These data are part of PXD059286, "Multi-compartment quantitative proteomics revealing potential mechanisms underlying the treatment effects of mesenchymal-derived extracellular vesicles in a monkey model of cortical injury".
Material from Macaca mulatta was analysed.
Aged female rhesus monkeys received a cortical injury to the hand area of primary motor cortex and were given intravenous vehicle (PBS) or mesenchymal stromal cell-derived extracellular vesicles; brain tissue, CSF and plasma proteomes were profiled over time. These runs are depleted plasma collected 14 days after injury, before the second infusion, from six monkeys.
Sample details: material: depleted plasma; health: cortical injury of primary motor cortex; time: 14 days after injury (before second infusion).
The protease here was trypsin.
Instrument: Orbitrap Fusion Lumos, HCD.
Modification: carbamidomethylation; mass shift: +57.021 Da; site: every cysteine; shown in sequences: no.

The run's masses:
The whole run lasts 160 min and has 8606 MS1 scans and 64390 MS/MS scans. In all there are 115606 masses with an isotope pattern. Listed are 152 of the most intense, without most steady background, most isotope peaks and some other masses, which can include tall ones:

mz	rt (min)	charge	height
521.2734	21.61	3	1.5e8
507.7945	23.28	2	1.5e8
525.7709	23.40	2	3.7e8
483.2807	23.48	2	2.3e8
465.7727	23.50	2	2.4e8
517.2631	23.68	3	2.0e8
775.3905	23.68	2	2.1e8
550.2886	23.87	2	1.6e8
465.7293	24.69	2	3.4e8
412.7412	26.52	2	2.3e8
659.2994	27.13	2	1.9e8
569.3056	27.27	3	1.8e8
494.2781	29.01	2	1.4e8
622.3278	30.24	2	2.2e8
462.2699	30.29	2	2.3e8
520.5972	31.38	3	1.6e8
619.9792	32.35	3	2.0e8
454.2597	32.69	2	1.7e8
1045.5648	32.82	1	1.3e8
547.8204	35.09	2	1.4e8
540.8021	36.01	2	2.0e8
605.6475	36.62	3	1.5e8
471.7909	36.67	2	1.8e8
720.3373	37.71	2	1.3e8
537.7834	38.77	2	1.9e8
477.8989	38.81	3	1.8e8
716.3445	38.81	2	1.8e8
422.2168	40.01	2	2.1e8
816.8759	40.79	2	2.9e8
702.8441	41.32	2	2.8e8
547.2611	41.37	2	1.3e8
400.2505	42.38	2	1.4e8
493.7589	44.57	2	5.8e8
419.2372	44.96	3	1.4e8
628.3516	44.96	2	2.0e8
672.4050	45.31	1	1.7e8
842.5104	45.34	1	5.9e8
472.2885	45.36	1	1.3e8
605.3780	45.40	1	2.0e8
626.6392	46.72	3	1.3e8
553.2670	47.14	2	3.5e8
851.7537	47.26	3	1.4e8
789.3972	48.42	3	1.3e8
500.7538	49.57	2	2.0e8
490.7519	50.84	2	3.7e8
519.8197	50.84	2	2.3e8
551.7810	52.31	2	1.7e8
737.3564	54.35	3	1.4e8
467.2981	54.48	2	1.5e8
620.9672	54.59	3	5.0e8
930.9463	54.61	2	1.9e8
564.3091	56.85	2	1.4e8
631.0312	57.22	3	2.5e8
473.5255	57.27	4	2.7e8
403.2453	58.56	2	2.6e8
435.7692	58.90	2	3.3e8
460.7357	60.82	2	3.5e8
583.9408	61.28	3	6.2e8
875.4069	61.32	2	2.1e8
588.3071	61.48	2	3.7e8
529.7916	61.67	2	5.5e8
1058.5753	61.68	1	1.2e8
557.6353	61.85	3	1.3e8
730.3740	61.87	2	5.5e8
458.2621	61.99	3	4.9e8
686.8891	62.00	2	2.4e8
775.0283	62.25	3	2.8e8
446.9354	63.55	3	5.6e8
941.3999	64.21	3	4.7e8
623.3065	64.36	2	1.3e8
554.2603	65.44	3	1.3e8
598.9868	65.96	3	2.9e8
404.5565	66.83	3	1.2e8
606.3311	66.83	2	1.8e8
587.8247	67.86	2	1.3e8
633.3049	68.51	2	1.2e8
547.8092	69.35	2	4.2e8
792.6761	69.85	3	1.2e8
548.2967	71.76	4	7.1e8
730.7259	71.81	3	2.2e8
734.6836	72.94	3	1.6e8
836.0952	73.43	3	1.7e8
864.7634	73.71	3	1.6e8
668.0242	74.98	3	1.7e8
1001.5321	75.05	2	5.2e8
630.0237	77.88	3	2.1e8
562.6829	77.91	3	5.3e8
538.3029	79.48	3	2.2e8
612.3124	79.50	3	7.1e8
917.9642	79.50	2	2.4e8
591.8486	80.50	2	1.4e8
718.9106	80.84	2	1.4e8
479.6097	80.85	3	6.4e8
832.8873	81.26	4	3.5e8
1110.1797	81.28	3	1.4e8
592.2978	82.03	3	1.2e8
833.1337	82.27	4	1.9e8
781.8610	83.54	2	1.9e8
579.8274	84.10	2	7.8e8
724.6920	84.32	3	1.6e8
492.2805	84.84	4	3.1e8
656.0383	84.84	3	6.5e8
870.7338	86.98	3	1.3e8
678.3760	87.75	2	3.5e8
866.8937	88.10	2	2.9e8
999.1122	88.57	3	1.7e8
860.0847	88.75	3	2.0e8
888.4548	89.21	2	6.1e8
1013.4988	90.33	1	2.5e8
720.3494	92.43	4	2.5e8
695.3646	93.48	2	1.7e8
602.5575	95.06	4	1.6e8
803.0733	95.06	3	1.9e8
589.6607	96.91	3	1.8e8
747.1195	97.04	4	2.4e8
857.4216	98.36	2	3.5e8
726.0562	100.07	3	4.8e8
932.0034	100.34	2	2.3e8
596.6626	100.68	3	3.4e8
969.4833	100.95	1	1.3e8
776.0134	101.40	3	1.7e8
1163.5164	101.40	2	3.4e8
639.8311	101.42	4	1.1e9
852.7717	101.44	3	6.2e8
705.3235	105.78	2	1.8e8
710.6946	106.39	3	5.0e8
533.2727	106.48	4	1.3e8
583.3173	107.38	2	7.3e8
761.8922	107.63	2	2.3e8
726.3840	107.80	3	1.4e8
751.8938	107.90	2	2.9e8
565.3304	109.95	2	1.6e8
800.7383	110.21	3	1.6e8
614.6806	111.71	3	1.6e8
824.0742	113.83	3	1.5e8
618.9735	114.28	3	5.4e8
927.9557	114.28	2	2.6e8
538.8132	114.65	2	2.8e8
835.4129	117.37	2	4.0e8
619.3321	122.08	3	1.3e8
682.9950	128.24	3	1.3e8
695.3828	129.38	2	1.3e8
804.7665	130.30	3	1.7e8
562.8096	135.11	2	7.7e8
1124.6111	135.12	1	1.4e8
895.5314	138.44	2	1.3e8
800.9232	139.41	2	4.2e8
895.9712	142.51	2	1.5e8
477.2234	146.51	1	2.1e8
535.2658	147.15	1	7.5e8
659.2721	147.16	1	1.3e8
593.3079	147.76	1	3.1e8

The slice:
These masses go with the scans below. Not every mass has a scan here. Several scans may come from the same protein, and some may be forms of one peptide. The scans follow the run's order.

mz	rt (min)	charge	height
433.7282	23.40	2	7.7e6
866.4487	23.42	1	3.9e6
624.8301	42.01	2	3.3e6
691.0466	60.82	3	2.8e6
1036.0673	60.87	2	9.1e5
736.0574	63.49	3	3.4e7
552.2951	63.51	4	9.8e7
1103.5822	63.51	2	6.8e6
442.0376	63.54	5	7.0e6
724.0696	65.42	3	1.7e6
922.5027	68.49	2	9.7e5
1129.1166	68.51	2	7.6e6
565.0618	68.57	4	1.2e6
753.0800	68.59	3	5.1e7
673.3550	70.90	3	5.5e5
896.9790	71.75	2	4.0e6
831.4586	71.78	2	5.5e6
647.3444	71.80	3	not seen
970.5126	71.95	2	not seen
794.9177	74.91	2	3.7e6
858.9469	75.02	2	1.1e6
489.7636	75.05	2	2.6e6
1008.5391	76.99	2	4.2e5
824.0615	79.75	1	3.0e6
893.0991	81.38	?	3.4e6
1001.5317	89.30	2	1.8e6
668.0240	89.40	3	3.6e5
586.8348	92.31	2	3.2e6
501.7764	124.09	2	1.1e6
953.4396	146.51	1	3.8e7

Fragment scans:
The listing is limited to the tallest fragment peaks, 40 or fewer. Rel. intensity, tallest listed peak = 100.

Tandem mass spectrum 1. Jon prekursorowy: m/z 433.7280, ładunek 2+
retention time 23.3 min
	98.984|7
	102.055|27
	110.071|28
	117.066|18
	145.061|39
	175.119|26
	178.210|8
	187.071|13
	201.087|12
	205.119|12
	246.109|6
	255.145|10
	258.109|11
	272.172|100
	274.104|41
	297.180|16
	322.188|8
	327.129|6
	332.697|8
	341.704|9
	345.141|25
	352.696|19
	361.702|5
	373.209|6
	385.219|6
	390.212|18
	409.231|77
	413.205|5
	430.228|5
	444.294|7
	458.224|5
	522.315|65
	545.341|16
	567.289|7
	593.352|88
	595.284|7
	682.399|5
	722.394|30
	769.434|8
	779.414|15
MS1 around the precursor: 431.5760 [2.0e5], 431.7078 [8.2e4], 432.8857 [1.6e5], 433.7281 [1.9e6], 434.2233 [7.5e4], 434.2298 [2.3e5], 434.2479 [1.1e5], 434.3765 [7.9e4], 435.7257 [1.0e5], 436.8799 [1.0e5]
Labelled peaks:
175.119: y1 +R
272.172: y2 +P
409.231: y3 +H
522.315: y4 +L
593.352: y5 +A
297.180: y5^2+
722.394: y6 +E
361.702: y6^2+
779.414: y7 +G
390.212: y7^2+
145.061: b2 +SG
274.104: b3 +E
345.141: b4 +A
458.224: b5 +L
595.284: b6 +H
255.145: y2-17
352.696: y6-18^2+
327.129: b4-18
117.066: a2
246.109: a3
430.228: a5
567.289: a6
187.071: internal-GE
201.087: internal-EA
258.109: internal-GEA
322.188: internal-ALH
102.055: immonium E
110.071: immonium H
Peptide: SGEALHPR
P(correct): 99%
Competing matches: none in contention

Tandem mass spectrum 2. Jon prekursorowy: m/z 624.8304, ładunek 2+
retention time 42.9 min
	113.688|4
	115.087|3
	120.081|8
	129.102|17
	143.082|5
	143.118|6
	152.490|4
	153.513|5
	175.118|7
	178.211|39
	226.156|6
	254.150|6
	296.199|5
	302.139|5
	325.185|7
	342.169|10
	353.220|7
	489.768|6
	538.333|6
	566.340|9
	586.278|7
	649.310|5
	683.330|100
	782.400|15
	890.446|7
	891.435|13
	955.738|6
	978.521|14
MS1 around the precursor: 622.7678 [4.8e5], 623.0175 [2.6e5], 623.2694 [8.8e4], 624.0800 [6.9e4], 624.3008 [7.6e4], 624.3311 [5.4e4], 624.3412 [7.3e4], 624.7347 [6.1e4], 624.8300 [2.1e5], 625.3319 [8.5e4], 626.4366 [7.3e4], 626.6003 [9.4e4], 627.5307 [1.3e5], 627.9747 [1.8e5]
Labelled peaks:
175.118: y1 +R
586.278: y5
683.330: y6 +P
342.169: y6^2+
782.400: y7 +V
978.521: y9 +PV
489.768: y9^2+
143.082: b2 +AA
115.087: a2
254.150: internal-GPV
296.199: internal-PVV
325.185: internal-AGPV
353.220: internal-GPVV
Peptide: AAAGPVVPPCPGR
P(correct): 99%
Competing matches: none in contention

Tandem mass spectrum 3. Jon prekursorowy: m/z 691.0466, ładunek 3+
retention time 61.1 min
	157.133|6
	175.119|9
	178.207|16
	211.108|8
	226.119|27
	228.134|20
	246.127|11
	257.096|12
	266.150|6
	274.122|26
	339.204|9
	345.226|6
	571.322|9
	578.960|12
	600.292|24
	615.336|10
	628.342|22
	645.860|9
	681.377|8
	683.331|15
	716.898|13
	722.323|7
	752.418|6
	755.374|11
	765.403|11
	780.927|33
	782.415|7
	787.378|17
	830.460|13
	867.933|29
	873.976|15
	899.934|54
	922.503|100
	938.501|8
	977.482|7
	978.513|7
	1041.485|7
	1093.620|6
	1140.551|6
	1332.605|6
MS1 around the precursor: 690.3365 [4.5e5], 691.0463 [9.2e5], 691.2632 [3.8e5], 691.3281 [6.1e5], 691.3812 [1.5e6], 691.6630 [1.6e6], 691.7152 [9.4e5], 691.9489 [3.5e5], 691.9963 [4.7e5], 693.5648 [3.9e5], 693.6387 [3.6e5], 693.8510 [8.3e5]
Labelled peaks:
175.119: y1 +R
938.501: y8
645.860: y12^2+
681.377: y13^2+ +A
716.898: y14^2+ +A
752.418: y15^2+ +A
780.927: y16^2+ +G
830.460: y17^2+ +V
873.976: y18^2+ +S
922.503: y19^2+ +P
615.336: y19^3+
228.134: b2 +VQ
211.108: b2-17
226.119: internal-AGP
Peptide: VQPSVGAAAGPVVPPCPGRVR
P(correct): 99%
Competing matches: none in contention

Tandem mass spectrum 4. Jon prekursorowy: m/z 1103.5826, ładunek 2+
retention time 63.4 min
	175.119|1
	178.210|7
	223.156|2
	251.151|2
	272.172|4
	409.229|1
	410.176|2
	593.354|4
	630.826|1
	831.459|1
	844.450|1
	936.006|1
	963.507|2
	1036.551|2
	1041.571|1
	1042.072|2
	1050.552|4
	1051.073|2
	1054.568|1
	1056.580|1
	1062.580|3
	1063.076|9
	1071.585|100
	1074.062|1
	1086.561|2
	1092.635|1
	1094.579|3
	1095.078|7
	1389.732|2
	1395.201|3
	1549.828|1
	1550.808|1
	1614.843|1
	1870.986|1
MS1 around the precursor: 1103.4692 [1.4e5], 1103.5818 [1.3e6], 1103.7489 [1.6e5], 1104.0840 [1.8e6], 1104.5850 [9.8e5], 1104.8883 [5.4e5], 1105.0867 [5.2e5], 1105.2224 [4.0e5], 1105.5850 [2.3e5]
Against scan 1, the neutral mass is about 1339.71 Da heavier. The peaks in common include that scan's y1, y2, y3 and y5.
Labelled peaks:
175.119: y1 +R
272.172: y2 +P
409.229: y3 +H
593.354: y5 +AL
963.507: y9
831.459: y16^2+
251.151: b2 +HL
1389.732: y13-17
1092.635: b10-64
1870.986: b18-64
223.156: a2
1071.585: p-64^2+
1094.579: p-18^2+
1095.078: p-17^2+
Peptide: HLFM[Oxidation]GVVSLRSPSGEALHPR
P(correct): 90%
Competing matches: none in contention

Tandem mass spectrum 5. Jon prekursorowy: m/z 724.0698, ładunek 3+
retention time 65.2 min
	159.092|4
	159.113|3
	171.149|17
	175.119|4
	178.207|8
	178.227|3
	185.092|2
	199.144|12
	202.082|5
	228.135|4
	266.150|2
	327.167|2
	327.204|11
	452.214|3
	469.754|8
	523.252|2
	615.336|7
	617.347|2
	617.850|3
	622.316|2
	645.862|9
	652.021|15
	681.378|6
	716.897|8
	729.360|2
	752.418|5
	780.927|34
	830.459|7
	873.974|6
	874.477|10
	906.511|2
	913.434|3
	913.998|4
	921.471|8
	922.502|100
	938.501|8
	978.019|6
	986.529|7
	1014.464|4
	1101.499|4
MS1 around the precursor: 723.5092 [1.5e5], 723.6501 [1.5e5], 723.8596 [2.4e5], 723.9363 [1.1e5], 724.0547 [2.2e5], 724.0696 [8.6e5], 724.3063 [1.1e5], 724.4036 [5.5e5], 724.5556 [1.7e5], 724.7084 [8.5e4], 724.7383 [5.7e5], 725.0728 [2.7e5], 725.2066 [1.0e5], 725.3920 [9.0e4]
Compared with scan 3, this peptide measures about 99.07 Da heavier. The peaks in common include that scan's y13^2+, y14^2+, y15^2+, y16^2+, y17^2+, y18^2+, y19^2+ and y19^3+. Shifted by that mass: scan 3's b2 to 327.204 (b3 here).
Labelled peaks:
175.119: y1 +R
938.501: y8
469.754: y8^2+
617.347: y11^2+ +PVV
645.862: y12^2+ +G
681.378: y13^2+ +A
716.897: y14^2+ +A
752.418: y15^2+ +A
780.927: y16^2+ +G
830.459: y17^2+ +V
873.974: y18^2+ +S
922.502: y19^2+ +P
615.336: y19^3+
986.529: y20^2+ +Q
199.144: b2 +VV
327.204: b3 +Q
921.471: y8-17
913.998: y19-17^2+
978.019: y20-17^2+
171.149: a2
185.092: internal-PS
228.135: internal-VQ
617.850: y11^2+ iso1
874.477: y18^2+ iso1
Peptide: VVQPSVGAAAGPVVPPCPGRVR
P(correct): 99%
Competing matches: none in contention

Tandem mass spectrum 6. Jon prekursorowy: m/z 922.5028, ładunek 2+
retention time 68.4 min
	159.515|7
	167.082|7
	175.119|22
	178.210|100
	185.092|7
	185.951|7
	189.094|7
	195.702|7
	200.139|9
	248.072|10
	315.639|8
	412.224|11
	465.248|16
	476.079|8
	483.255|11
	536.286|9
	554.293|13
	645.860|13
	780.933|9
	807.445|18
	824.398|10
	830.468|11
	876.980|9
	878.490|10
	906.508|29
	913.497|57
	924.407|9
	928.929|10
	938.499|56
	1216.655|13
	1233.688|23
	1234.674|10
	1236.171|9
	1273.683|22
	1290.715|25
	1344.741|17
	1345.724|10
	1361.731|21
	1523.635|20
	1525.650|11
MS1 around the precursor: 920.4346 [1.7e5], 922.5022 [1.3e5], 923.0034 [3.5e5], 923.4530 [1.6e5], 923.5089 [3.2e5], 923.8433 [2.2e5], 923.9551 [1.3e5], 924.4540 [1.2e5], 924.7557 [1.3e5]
Against scan 3, this peptide measures about 227.13 Da lighter. Recurring here: scan 3's y1, y8, y12^2+, y16^2+ and y17^2+.
Labelled peaks:
175.119: y1 +R
938.499: y8
1233.688: y11 +PVV
1290.715: y12 +G
645.860: y12^2+
1361.731: y13 +A
780.933: y16^2+ +GAA
830.468: y17^2+ +V
185.092: b2 +PS
412.224: b5 +VGA
483.255: b6 +A
554.293: b7 +A
807.445: b10 +GPV
906.508: b11 +V
1216.655: y11-17
1273.683: y12-17
1344.741: y13-17
167.082: b2-18
465.248: b6-18
536.286: b7-18
913.497: p-18^2+
Peptide: PSVGAAAGPVVPPCPGRVR
P(correct): 99%
Competing matches: none in contention

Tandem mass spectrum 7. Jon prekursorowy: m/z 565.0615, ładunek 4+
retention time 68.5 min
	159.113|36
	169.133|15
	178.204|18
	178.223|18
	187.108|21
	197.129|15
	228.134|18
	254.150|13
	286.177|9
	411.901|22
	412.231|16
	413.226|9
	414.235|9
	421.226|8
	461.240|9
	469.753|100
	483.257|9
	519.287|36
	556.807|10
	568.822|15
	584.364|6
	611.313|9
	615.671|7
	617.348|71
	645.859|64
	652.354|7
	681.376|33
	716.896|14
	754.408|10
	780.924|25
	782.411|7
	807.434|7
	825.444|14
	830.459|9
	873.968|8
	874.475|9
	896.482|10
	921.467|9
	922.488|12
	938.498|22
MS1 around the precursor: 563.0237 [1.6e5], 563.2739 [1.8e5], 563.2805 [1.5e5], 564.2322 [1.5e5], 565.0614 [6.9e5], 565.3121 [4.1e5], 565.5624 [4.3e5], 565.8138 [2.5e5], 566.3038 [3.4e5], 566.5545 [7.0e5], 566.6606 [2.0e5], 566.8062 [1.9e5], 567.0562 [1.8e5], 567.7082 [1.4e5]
Compared with scan 5, the neutral mass is about 87.03 Da heavier. Shared peaks include that scan's y8^2+, y11^2+, y12^2+, y13^2+, y14^2+, y16^2+, y17^2+ and y18^2+. Shifted by that mass: scan 5's b2 to 286.177 (b3 here), b3 to 414.235 (b4 here).
Labelled peaks:
584.364: y5
421.226: y7^2+ +PC
938.498: y8 +P
469.753: y8^2+
519.287: y9^2+ +V
568.822: y10^2+ +V
617.348: y11^2+ +P
411.901: y11^3+
645.859: y12^2+ +G
681.376: y13^2+ +A
716.896: y14^2+ +A
780.924: y16^2+ +GA
830.459: y17^2+ +V
873.968: y18^2+ +S
187.108: b2 +SV
286.177: b3 +V
414.235: b4 +Q
754.408: b8
825.444: b9 +A
896.482: b10 +A
921.467: y8-17
461.240: y8-17^2+
807.434: b9-18
159.113: a2
169.133: internal-PV-28
197.129: internal-PV
228.134: internal-VQ
254.150: internal-GPV
483.257: internal-PSVGAA
874.475: y18^2+ iso1
Peptide: SVVQPSVGAAAGPVVPPCPGRVR
P(correct): 99%
Competing matches: none in contention

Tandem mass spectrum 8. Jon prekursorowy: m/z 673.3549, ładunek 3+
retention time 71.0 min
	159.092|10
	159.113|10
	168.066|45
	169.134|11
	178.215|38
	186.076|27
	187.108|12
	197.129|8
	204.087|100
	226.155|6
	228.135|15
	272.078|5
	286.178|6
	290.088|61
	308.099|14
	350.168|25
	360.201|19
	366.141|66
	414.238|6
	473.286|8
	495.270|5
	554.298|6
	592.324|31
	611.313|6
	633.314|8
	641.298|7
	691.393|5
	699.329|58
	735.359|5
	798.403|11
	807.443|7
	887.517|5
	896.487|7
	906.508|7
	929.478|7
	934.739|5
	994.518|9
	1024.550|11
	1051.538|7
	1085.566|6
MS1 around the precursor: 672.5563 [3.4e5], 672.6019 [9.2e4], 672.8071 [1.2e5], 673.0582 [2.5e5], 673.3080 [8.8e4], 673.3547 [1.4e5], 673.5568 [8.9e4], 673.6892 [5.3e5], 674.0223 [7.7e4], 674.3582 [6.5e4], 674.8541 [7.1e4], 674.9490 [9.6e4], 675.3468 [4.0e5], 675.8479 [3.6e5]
Labelled peaks:
699.329: y6
350.168: y6^2+
798.403: y7 +V
994.518: y9 +PV
1051.538: y10 +G
187.108: b2 +SV
286.178: b3 +V
414.238: b4 +Q
896.487: b10
1024.550: b12 +AG
807.443: b9-18
159.113: a2
228.135: internal-VGA
Peptide: SVVQPSVGAAAGPVVPPCP[Oxidation]GR
P(correct): 35%
Competing matches: anything else (prob. 65%)

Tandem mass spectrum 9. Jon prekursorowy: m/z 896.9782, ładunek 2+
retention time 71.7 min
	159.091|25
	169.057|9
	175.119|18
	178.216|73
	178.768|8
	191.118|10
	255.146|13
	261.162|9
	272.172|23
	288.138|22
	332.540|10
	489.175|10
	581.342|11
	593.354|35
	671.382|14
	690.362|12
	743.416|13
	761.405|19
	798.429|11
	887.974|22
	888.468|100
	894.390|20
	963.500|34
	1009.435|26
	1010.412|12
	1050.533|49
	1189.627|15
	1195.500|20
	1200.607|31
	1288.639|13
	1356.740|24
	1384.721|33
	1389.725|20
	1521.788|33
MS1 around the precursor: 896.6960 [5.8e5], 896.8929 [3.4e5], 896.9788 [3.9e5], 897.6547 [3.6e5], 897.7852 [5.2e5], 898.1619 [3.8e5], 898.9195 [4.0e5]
Relative to scan 1, the neutral mass is about 926.50 Da heavier. Shared peaks include scan 1's y1, y2 and y5. Moved by the same mass: scan 1's b3 to 1200.607 (b12 here), b5 to 1384.721 (b14 here), b6 to 1521.788 (b15 here).
Labelled peaks:
175.119: y1 +R
272.172: y2 +P
593.354: y5 +ALH
963.500: y9
1050.533: y10 +S
288.138: b3 +MGV
1200.607: b12
1384.721: b14 +AL
1521.788: b15 +H
255.146: y2-17
1389.725: y13-17
1356.740: a14
887.974: p-18^2+
888.468: p-17^2+
Peptide: MGVVSLRSPSGEALHPR
P(correct): 90%
Competing matches: none in contention

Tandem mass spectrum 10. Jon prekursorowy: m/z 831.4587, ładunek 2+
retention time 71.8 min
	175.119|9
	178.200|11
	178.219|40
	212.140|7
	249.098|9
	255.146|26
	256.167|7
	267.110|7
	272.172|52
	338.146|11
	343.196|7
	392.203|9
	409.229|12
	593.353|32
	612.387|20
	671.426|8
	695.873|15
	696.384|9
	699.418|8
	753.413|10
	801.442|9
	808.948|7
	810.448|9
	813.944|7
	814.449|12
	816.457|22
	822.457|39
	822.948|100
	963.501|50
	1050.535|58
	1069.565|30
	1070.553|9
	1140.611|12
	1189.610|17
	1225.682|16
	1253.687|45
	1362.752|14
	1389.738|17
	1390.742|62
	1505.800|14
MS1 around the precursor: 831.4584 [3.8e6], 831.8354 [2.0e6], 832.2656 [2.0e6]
Against scan 9, this peptide measures about 131.04 Da lighter. The two peak together, so the shorter may have broken off the longer in the ion source. Shared peaks include scan 9's y1, y2, y5, y9 and y10. Moved by the same mass: scan 9's b12 to 1069.565 (b11 here), b14 to 1253.687 (b13 here), b15 to 1390.742 (b14 here).
Labelled peaks:
175.119: y1 +R
272.172: y2 +P
409.229: y3 +H
593.353: y5 +AL
963.501: y9
1050.535: y10 +S
1505.800: y14
753.413: y14^2+
256.167: b3 +GVV
343.196: b4 +S
612.387: b6 +LR
699.418: b7 +S
1069.565: b11
1140.611: b12 +A
1253.687: b13 +L
1390.742: b14 +H
695.873: b14^2+
255.146: y2-17
392.203: y3-17
1189.610: y11-17
1389.738: y13-17
1362.752: a14
822.457: p-18^2+
822.948: p-17^2+
Peptide: GVVSLRSPSGEALHPR
P(correct): 99%
Competing matches: none in contention

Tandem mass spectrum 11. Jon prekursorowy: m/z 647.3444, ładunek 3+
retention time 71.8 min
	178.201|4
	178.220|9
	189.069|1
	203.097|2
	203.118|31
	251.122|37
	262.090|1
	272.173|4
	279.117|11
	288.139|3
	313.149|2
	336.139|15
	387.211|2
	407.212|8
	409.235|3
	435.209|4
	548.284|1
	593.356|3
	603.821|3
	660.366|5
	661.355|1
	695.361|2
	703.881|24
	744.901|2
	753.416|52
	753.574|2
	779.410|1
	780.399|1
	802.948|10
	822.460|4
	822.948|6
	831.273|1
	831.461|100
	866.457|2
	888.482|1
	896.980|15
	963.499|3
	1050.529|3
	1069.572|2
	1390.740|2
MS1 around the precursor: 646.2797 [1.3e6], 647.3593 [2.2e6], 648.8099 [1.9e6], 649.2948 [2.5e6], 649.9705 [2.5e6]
Against scan 9, this peptide measures about 147.07 Da heavier. Recurring here: scan 9's y2, y5, y9 and y10. Shifted by that mass: that scan's b3 to 435.209 (b4 here).
Labelled peaks:
272.173: y2 +PR
409.235: y3 +H
593.356: y5 +AL
779.410: y7 +GE
866.457: y8 +S
963.499: y9 +P
1050.529: y10 +S
603.821: y11^2+ +R
660.366: y12^2+ +L
703.881: y13^2+ +S
753.416: y14^2+ +V
802.948: y15^2+ +V
831.461: y16^2+ +G
896.980: y17^2+ +M
279.117: b2 +FM
336.139: b3 +G
435.209: b4 +V
695.361: y13-17^2+
744.901: y14-17^2+
822.460: y16-18^2+
822.948: y16-17^2+
251.122: a2
407.212: a4
189.069: internal-MG
288.139: internal-MGV
387.211: internal-MGVV
Peptide: FMGVVSLRSPSGEALHPR
P(correct): 99%
Competing matches: none in contention

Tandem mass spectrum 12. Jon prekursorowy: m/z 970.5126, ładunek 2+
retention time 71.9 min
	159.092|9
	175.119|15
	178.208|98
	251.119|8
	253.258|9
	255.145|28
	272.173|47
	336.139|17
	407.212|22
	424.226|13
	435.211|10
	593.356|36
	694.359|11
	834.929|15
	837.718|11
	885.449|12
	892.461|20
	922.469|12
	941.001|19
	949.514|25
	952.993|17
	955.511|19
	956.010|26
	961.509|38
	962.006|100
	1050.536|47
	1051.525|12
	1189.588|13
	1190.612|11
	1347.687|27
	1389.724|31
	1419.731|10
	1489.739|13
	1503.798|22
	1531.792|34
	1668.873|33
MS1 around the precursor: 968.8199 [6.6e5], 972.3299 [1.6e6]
Same neutral mass as scan 11, at another charge and at about the same time. The peaks in common include scan 11's b3, b4, y2, y5 and y10.
Labelled peaks:
175.119: y1 +R
272.173: y2 +P
593.356: y5 +ALH
1050.536: y10
336.139: b3 +FMG
435.211: b4 +V
1347.687: b13
1531.792: b15 +AL
1668.873: b16 +H
834.929: b16^2+
255.145: y2-17
1189.588: y11-17
1389.724: y13-17
251.119: a2
407.212: a4
1503.798: a15
961.509: p-18^2+
962.006: p-17^2+
Peptide: FMGVVSLRSPSGEALHPR
P(correct): 90%
Competing matches: none in contention

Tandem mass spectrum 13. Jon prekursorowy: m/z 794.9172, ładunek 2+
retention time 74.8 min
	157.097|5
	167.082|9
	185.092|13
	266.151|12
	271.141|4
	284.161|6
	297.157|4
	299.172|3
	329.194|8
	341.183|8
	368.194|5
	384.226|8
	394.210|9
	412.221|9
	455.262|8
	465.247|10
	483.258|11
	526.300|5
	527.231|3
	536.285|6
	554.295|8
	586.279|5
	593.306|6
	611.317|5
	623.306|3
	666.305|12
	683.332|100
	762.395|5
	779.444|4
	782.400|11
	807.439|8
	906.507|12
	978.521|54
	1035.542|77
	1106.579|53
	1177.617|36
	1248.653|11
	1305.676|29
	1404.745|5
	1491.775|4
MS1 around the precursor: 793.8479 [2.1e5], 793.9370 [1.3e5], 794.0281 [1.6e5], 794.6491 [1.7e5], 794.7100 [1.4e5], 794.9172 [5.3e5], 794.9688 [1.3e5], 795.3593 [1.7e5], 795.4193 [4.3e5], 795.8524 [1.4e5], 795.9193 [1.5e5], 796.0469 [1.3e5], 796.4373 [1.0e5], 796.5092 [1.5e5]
Against scan 6, the neutral mass is about 255.17 Da lighter. Shared peaks include scan 6's b2, b5, b6, b7, b10 and b11. Moved by the same mass: scan 6's y8 to 683.332 (y6 here), y11 to 978.521 (y9 here), y12 to 1035.542 (y10 here), y13 to 1106.579 (y11 here).
Labelled peaks:
329.194: y3 +PGR
586.279: y5 +PC
683.332: y6 +P
782.400: y7 +V
978.521: y9 +PV
1035.542: y10 +G
1106.579: y11 +A
1177.617: y12 +A
1248.653: y13 +A
1305.676: y14 +G
1404.745: y15 +V
1491.775: y16 +S
185.092: b2 +PS
284.161: b3 +V
341.183: b4 +G
412.221: b5 +A
483.258: b6 +A
554.295: b7 +A
611.317: b8 +G
807.439: b10 +PV
906.507: b11 +V
666.305: y6-17
167.082: b2-18
266.151: b3-18
394.210: b5-18
465.247: b6-18
536.285: b7-18
593.306: b8-18
157.097: a2
384.226: a5
455.262: a6
526.300: a7
779.444: a10
271.141: internal-GAAA
297.157: internal-AAGP
299.172: internal-VGAA
Peptide: PSVGAAAGPVVPPCPGR
P(correct): 99%
Competing matches: none in contention

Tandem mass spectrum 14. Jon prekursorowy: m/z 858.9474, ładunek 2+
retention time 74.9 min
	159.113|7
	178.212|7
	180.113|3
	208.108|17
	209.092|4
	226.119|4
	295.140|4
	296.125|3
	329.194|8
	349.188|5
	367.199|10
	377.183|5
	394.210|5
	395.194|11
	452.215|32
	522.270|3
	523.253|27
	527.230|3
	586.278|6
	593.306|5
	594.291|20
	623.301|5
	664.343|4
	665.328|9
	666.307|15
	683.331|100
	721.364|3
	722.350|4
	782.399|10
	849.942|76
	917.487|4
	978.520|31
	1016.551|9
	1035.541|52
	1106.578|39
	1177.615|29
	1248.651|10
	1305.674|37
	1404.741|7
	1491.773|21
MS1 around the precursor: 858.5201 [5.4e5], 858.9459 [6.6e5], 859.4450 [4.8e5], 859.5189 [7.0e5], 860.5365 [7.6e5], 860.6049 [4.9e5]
Compared with scan 13, this peptide measures about 128.06 Da heavier. Shared peaks include that scan's y9, y10, y11, y12, y13, y14, y15 and y16.
Labelled peaks:
329.194: y3 +PGR
586.278: y5 +PC
683.331: y6 +P
782.399: y7 +V
978.520: y9 +PV
1035.541: y10 +G
1106.578: y11 +A
1177.615: y12 +A
1248.651: y13 +A
1305.674: y14 +G
1404.741: y15 +V
1491.773: y16 +S
226.119: b2 +QP
666.307: y6-17
208.108: b2-18
209.092: b2-17
295.140: b3-18
296.125: b3-17
394.210: b4-18
395.194: b4-17
452.215: b5-17
522.270: b6-18
523.253: b6-17
593.306: b7-18
594.291: b7-17
664.343: b8-18
665.328: b8-17
721.364: b9-18
722.350: b9-17
917.487: b11-18
1016.551: b12-18
849.942: p-18^2+
Peptide: QPSVGAAAGPVVPPCPGR
P(correct): 99%
Competing matches: none in contention

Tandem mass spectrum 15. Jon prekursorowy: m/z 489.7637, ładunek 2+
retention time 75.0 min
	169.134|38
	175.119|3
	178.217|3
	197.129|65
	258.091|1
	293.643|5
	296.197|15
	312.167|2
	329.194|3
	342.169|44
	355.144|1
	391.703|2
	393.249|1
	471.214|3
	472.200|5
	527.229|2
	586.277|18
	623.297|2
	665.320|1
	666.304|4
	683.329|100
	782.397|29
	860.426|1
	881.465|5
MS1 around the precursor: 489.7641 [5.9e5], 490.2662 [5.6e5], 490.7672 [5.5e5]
Relative to scan 2, this peptide measures about 270.13 Da lighter. Recurring here: that scan's y1, y5, y6, y6^2+ and y7.
Labelled peaks:
175.119: y1 +R
329.194: y3 +PG
586.277: y5 +PC
293.643: y5^2+
683.329: y6 +P
342.169: y6^2+
782.397: y7 +V
391.703: y7^2+
881.465: y8 +V
197.129: b2 +PV
296.197: b3 +V
393.249: b4 +P
312.167: y3-17
471.214: y4-18
472.200: y4-17
666.304: y6-17
169.134: a2
258.091: internal-PC
355.144: internal-PPC
Peptide: PVVPPCPGR
P(correct): 99%
Competing matches: none in contention

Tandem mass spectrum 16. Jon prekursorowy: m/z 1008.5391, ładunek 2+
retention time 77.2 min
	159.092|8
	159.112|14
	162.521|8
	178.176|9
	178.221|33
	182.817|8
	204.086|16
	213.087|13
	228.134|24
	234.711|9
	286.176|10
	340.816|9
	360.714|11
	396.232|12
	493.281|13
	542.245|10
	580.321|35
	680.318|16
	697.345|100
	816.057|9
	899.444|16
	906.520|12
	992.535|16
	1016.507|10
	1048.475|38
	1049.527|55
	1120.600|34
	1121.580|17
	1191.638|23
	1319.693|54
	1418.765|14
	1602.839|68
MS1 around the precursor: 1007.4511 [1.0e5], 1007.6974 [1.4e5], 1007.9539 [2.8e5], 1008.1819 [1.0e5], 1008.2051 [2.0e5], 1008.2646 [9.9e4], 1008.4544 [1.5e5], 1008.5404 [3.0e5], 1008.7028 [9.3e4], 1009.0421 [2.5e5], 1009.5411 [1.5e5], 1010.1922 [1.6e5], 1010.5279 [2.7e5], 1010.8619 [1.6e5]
Labelled peaks:
697.345: y6
992.535: y9 +PVV
1120.600: y11 +AG
1191.638: y12 +A
1319.693: y14 +GA
1418.765: y15 +V
1602.839: y17 +PS
286.176: b3 +SVV
1121.580: b13
680.318: y6-17
493.281: b5-18
159.112: a2
228.134: internal-VQ
Peptide: SVVQPSVGAAAGPVVPPCPGR[Methyl]
P(correct): 35%
Competing matches: anything else (prob. 65%)

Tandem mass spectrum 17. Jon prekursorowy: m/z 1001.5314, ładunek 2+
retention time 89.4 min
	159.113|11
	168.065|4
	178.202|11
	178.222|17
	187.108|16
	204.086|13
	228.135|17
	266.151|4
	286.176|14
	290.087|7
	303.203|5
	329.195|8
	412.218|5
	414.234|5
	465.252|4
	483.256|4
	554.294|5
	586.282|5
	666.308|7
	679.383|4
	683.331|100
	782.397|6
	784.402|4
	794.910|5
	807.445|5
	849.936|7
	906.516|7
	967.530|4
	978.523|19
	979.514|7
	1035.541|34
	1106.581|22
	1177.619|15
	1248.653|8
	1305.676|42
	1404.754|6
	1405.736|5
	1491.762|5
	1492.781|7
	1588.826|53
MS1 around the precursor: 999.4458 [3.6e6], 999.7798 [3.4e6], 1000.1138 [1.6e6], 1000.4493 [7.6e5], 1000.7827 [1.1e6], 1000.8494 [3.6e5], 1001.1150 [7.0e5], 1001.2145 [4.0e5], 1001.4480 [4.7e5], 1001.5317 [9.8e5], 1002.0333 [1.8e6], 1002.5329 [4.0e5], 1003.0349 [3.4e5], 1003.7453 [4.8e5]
Compared with scan 7, this peptide measures about 255.17 Da lighter. Recurring here: that scan's b2, b3 and b4. Shifted by that mass: scan 7's y5 to 329.195 (y3 here), y8 to 683.331 (y6 here).
Labelled peaks:
329.195: y3 +PGR
586.282: y5 +PC
683.331: y6 +P
782.397: y7 +V
978.523: y9 +PV
1035.541: y10 +G
1106.581: y11 +A
1177.619: y12 +A
1248.653: y13 +A
1305.676: y14 +G
1404.754: y15 +V
1491.762: y16 +S
1588.826: y17 +P
794.910: y17^2+
187.108: b2 +SV
286.176: b3 +V
414.234: b4 +Q
967.530: b11
666.308: y6-17
849.936: y18-18^2+
679.383: b7-18
807.445: b9-18
159.113: a2
228.135: internal-VQ
412.218: internal-VQPS
483.256: internal-PSVGAA
Peptide: SVVQPSVGAAAGPVVPPCPGR
P(correct): 99%
Competing matches: none in contention

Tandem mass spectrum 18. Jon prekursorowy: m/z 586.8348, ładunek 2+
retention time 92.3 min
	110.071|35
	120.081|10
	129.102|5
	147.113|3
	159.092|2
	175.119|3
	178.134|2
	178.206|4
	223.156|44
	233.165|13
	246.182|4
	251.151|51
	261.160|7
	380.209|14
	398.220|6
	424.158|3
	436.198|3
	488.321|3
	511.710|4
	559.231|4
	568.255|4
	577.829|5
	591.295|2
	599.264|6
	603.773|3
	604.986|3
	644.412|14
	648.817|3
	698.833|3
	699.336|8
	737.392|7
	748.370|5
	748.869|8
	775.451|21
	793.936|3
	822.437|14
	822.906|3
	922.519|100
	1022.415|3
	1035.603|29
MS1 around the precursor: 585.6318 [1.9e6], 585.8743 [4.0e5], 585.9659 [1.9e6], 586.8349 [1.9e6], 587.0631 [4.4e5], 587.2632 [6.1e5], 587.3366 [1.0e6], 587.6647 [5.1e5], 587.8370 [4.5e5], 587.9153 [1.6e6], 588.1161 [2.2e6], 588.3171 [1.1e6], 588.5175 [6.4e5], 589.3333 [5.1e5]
Labelled peaks:
488.321: y4
644.412: y6 +GV
775.451: y7 +M
922.519: y8 +F
1035.603: y9 +L
251.151: b2 +HL
398.220: b3 +F
380.209: b3-18
223.156: a2
577.829: p-18^2+
233.165: internal-LF-28
261.160: internal-LF
110.071: immonium H
120.081: immonium F
Peptide: HLFMGVVSLR[Methyl]
P(correct): 45%
Competing matches: anything else (prob. 55%)

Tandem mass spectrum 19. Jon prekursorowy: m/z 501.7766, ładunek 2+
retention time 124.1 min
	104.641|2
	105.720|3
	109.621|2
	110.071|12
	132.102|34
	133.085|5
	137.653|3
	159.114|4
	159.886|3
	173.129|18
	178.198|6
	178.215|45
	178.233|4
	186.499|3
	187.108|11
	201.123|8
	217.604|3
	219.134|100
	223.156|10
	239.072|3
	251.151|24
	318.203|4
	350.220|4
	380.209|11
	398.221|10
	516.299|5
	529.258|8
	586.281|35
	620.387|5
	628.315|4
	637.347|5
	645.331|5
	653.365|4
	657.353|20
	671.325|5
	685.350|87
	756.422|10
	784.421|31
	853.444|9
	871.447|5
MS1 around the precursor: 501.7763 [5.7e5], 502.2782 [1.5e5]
Labelled peaks:
132.102: y1 +L
219.134: y2 +S
318.203: y3 +V
251.151: b2 +HL
398.221: b3 +F
529.258: b4 +M
586.281: b5 +G
685.350: b6 +V
784.421: b7 +V
871.447: b8 +S
201.123: y2-18
380.209: b3-18
853.444: b8-18
223.156: a2
657.353: a6
756.422: a7
159.114: internal-VS-28
187.108: internal-VS
110.071: immonium H
Peptide: HLFMGVVSL
P(correct): 99%
Competing matches: none in contention

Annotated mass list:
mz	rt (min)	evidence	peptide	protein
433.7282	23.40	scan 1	SGEALHPR	AHSG
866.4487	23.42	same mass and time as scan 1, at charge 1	SGEALHPR	AHSG
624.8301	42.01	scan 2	AAAGPVVPPCPGR	AHSG
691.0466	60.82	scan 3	VQPSVGAAAGPVVPPCPGRVR	AHSG
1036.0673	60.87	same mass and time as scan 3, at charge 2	VQPSVGAAAGPVVPPCPGRVR	AHSG
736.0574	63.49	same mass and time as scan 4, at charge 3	HLFM[Oxidation]GVVSLRSPSGEALHPR	AHSG
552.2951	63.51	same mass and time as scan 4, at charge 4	HLFM[Oxidation]GVVSLRSPSGEALHPR	AHSG
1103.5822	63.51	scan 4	HLFM[Oxidation]GVVSLRSPSGEALHPR	AHSG
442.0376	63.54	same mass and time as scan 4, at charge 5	HLFM[Oxidation]GVVSLRSPSGEALHPR	AHSG
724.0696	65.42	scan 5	VVQPSVGAAAGPVVPPCPGRVR	AHSG
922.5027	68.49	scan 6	PSVGAAAGPVVPPCPGRVR	AHSG
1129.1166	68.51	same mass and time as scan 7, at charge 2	SVVQPSVGAAAGPVVPPCPGRVR	AHSG
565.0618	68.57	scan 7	SVVQPSVGAAAGPVVPPCPGRVR	AHSG
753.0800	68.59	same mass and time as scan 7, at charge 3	SVVQPSVGAAAGPVVPPCPGRVR	AHSG
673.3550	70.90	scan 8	SVVQPSVGAAAGPVVPPCP[Oxidation]GR (only a guess)	AHSG, if the peptide is right
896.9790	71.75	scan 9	MGVVSLRSPSGEALHPR	AHSG
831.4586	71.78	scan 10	GVVSLRSPSGEALHPR	AHSG
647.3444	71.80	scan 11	FMGVVSLRSPSGEALHPR	AHSG
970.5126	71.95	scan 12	FMGVVSLRSPSGEALHPR	AHSG
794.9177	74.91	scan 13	PSVGAAAGPVVPPCPGR	AHSG
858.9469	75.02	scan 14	QPSVGAAAGPVVPPCPGR	AHSG
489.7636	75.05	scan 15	PVVPPCPGR	AHSG
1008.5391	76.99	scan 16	SVVQPSVGAAAGPVVPPCPGR[Methyl] (only a guess)	AHSG, if the peptide is right
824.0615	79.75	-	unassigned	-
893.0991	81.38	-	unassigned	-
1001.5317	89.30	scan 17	SVVQPSVGAAAGPVVPPCPGR	AHSG
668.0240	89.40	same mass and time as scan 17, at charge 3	SVVQPSVGAAAGPVVPPCPGR	AHSG
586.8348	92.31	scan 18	HLFMGVVSLR[Methyl] (only a guess)	AHSG, if the peptide is right
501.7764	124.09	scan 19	HLFMGVVSL	AHSG
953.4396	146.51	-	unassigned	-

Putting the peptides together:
- Scans 1, 2, 3, 4, 5, 6, 7, 9, 10, 11, 12, 13, 14, 15, 17 and 19: 15 peptides of Alpha-2-HS-glycoprotein (AHSG, F6WRS6). These scans cover residues 307-326 and 330-352 of its 356 residues. Scans 8, 16 and 18 may belong here too.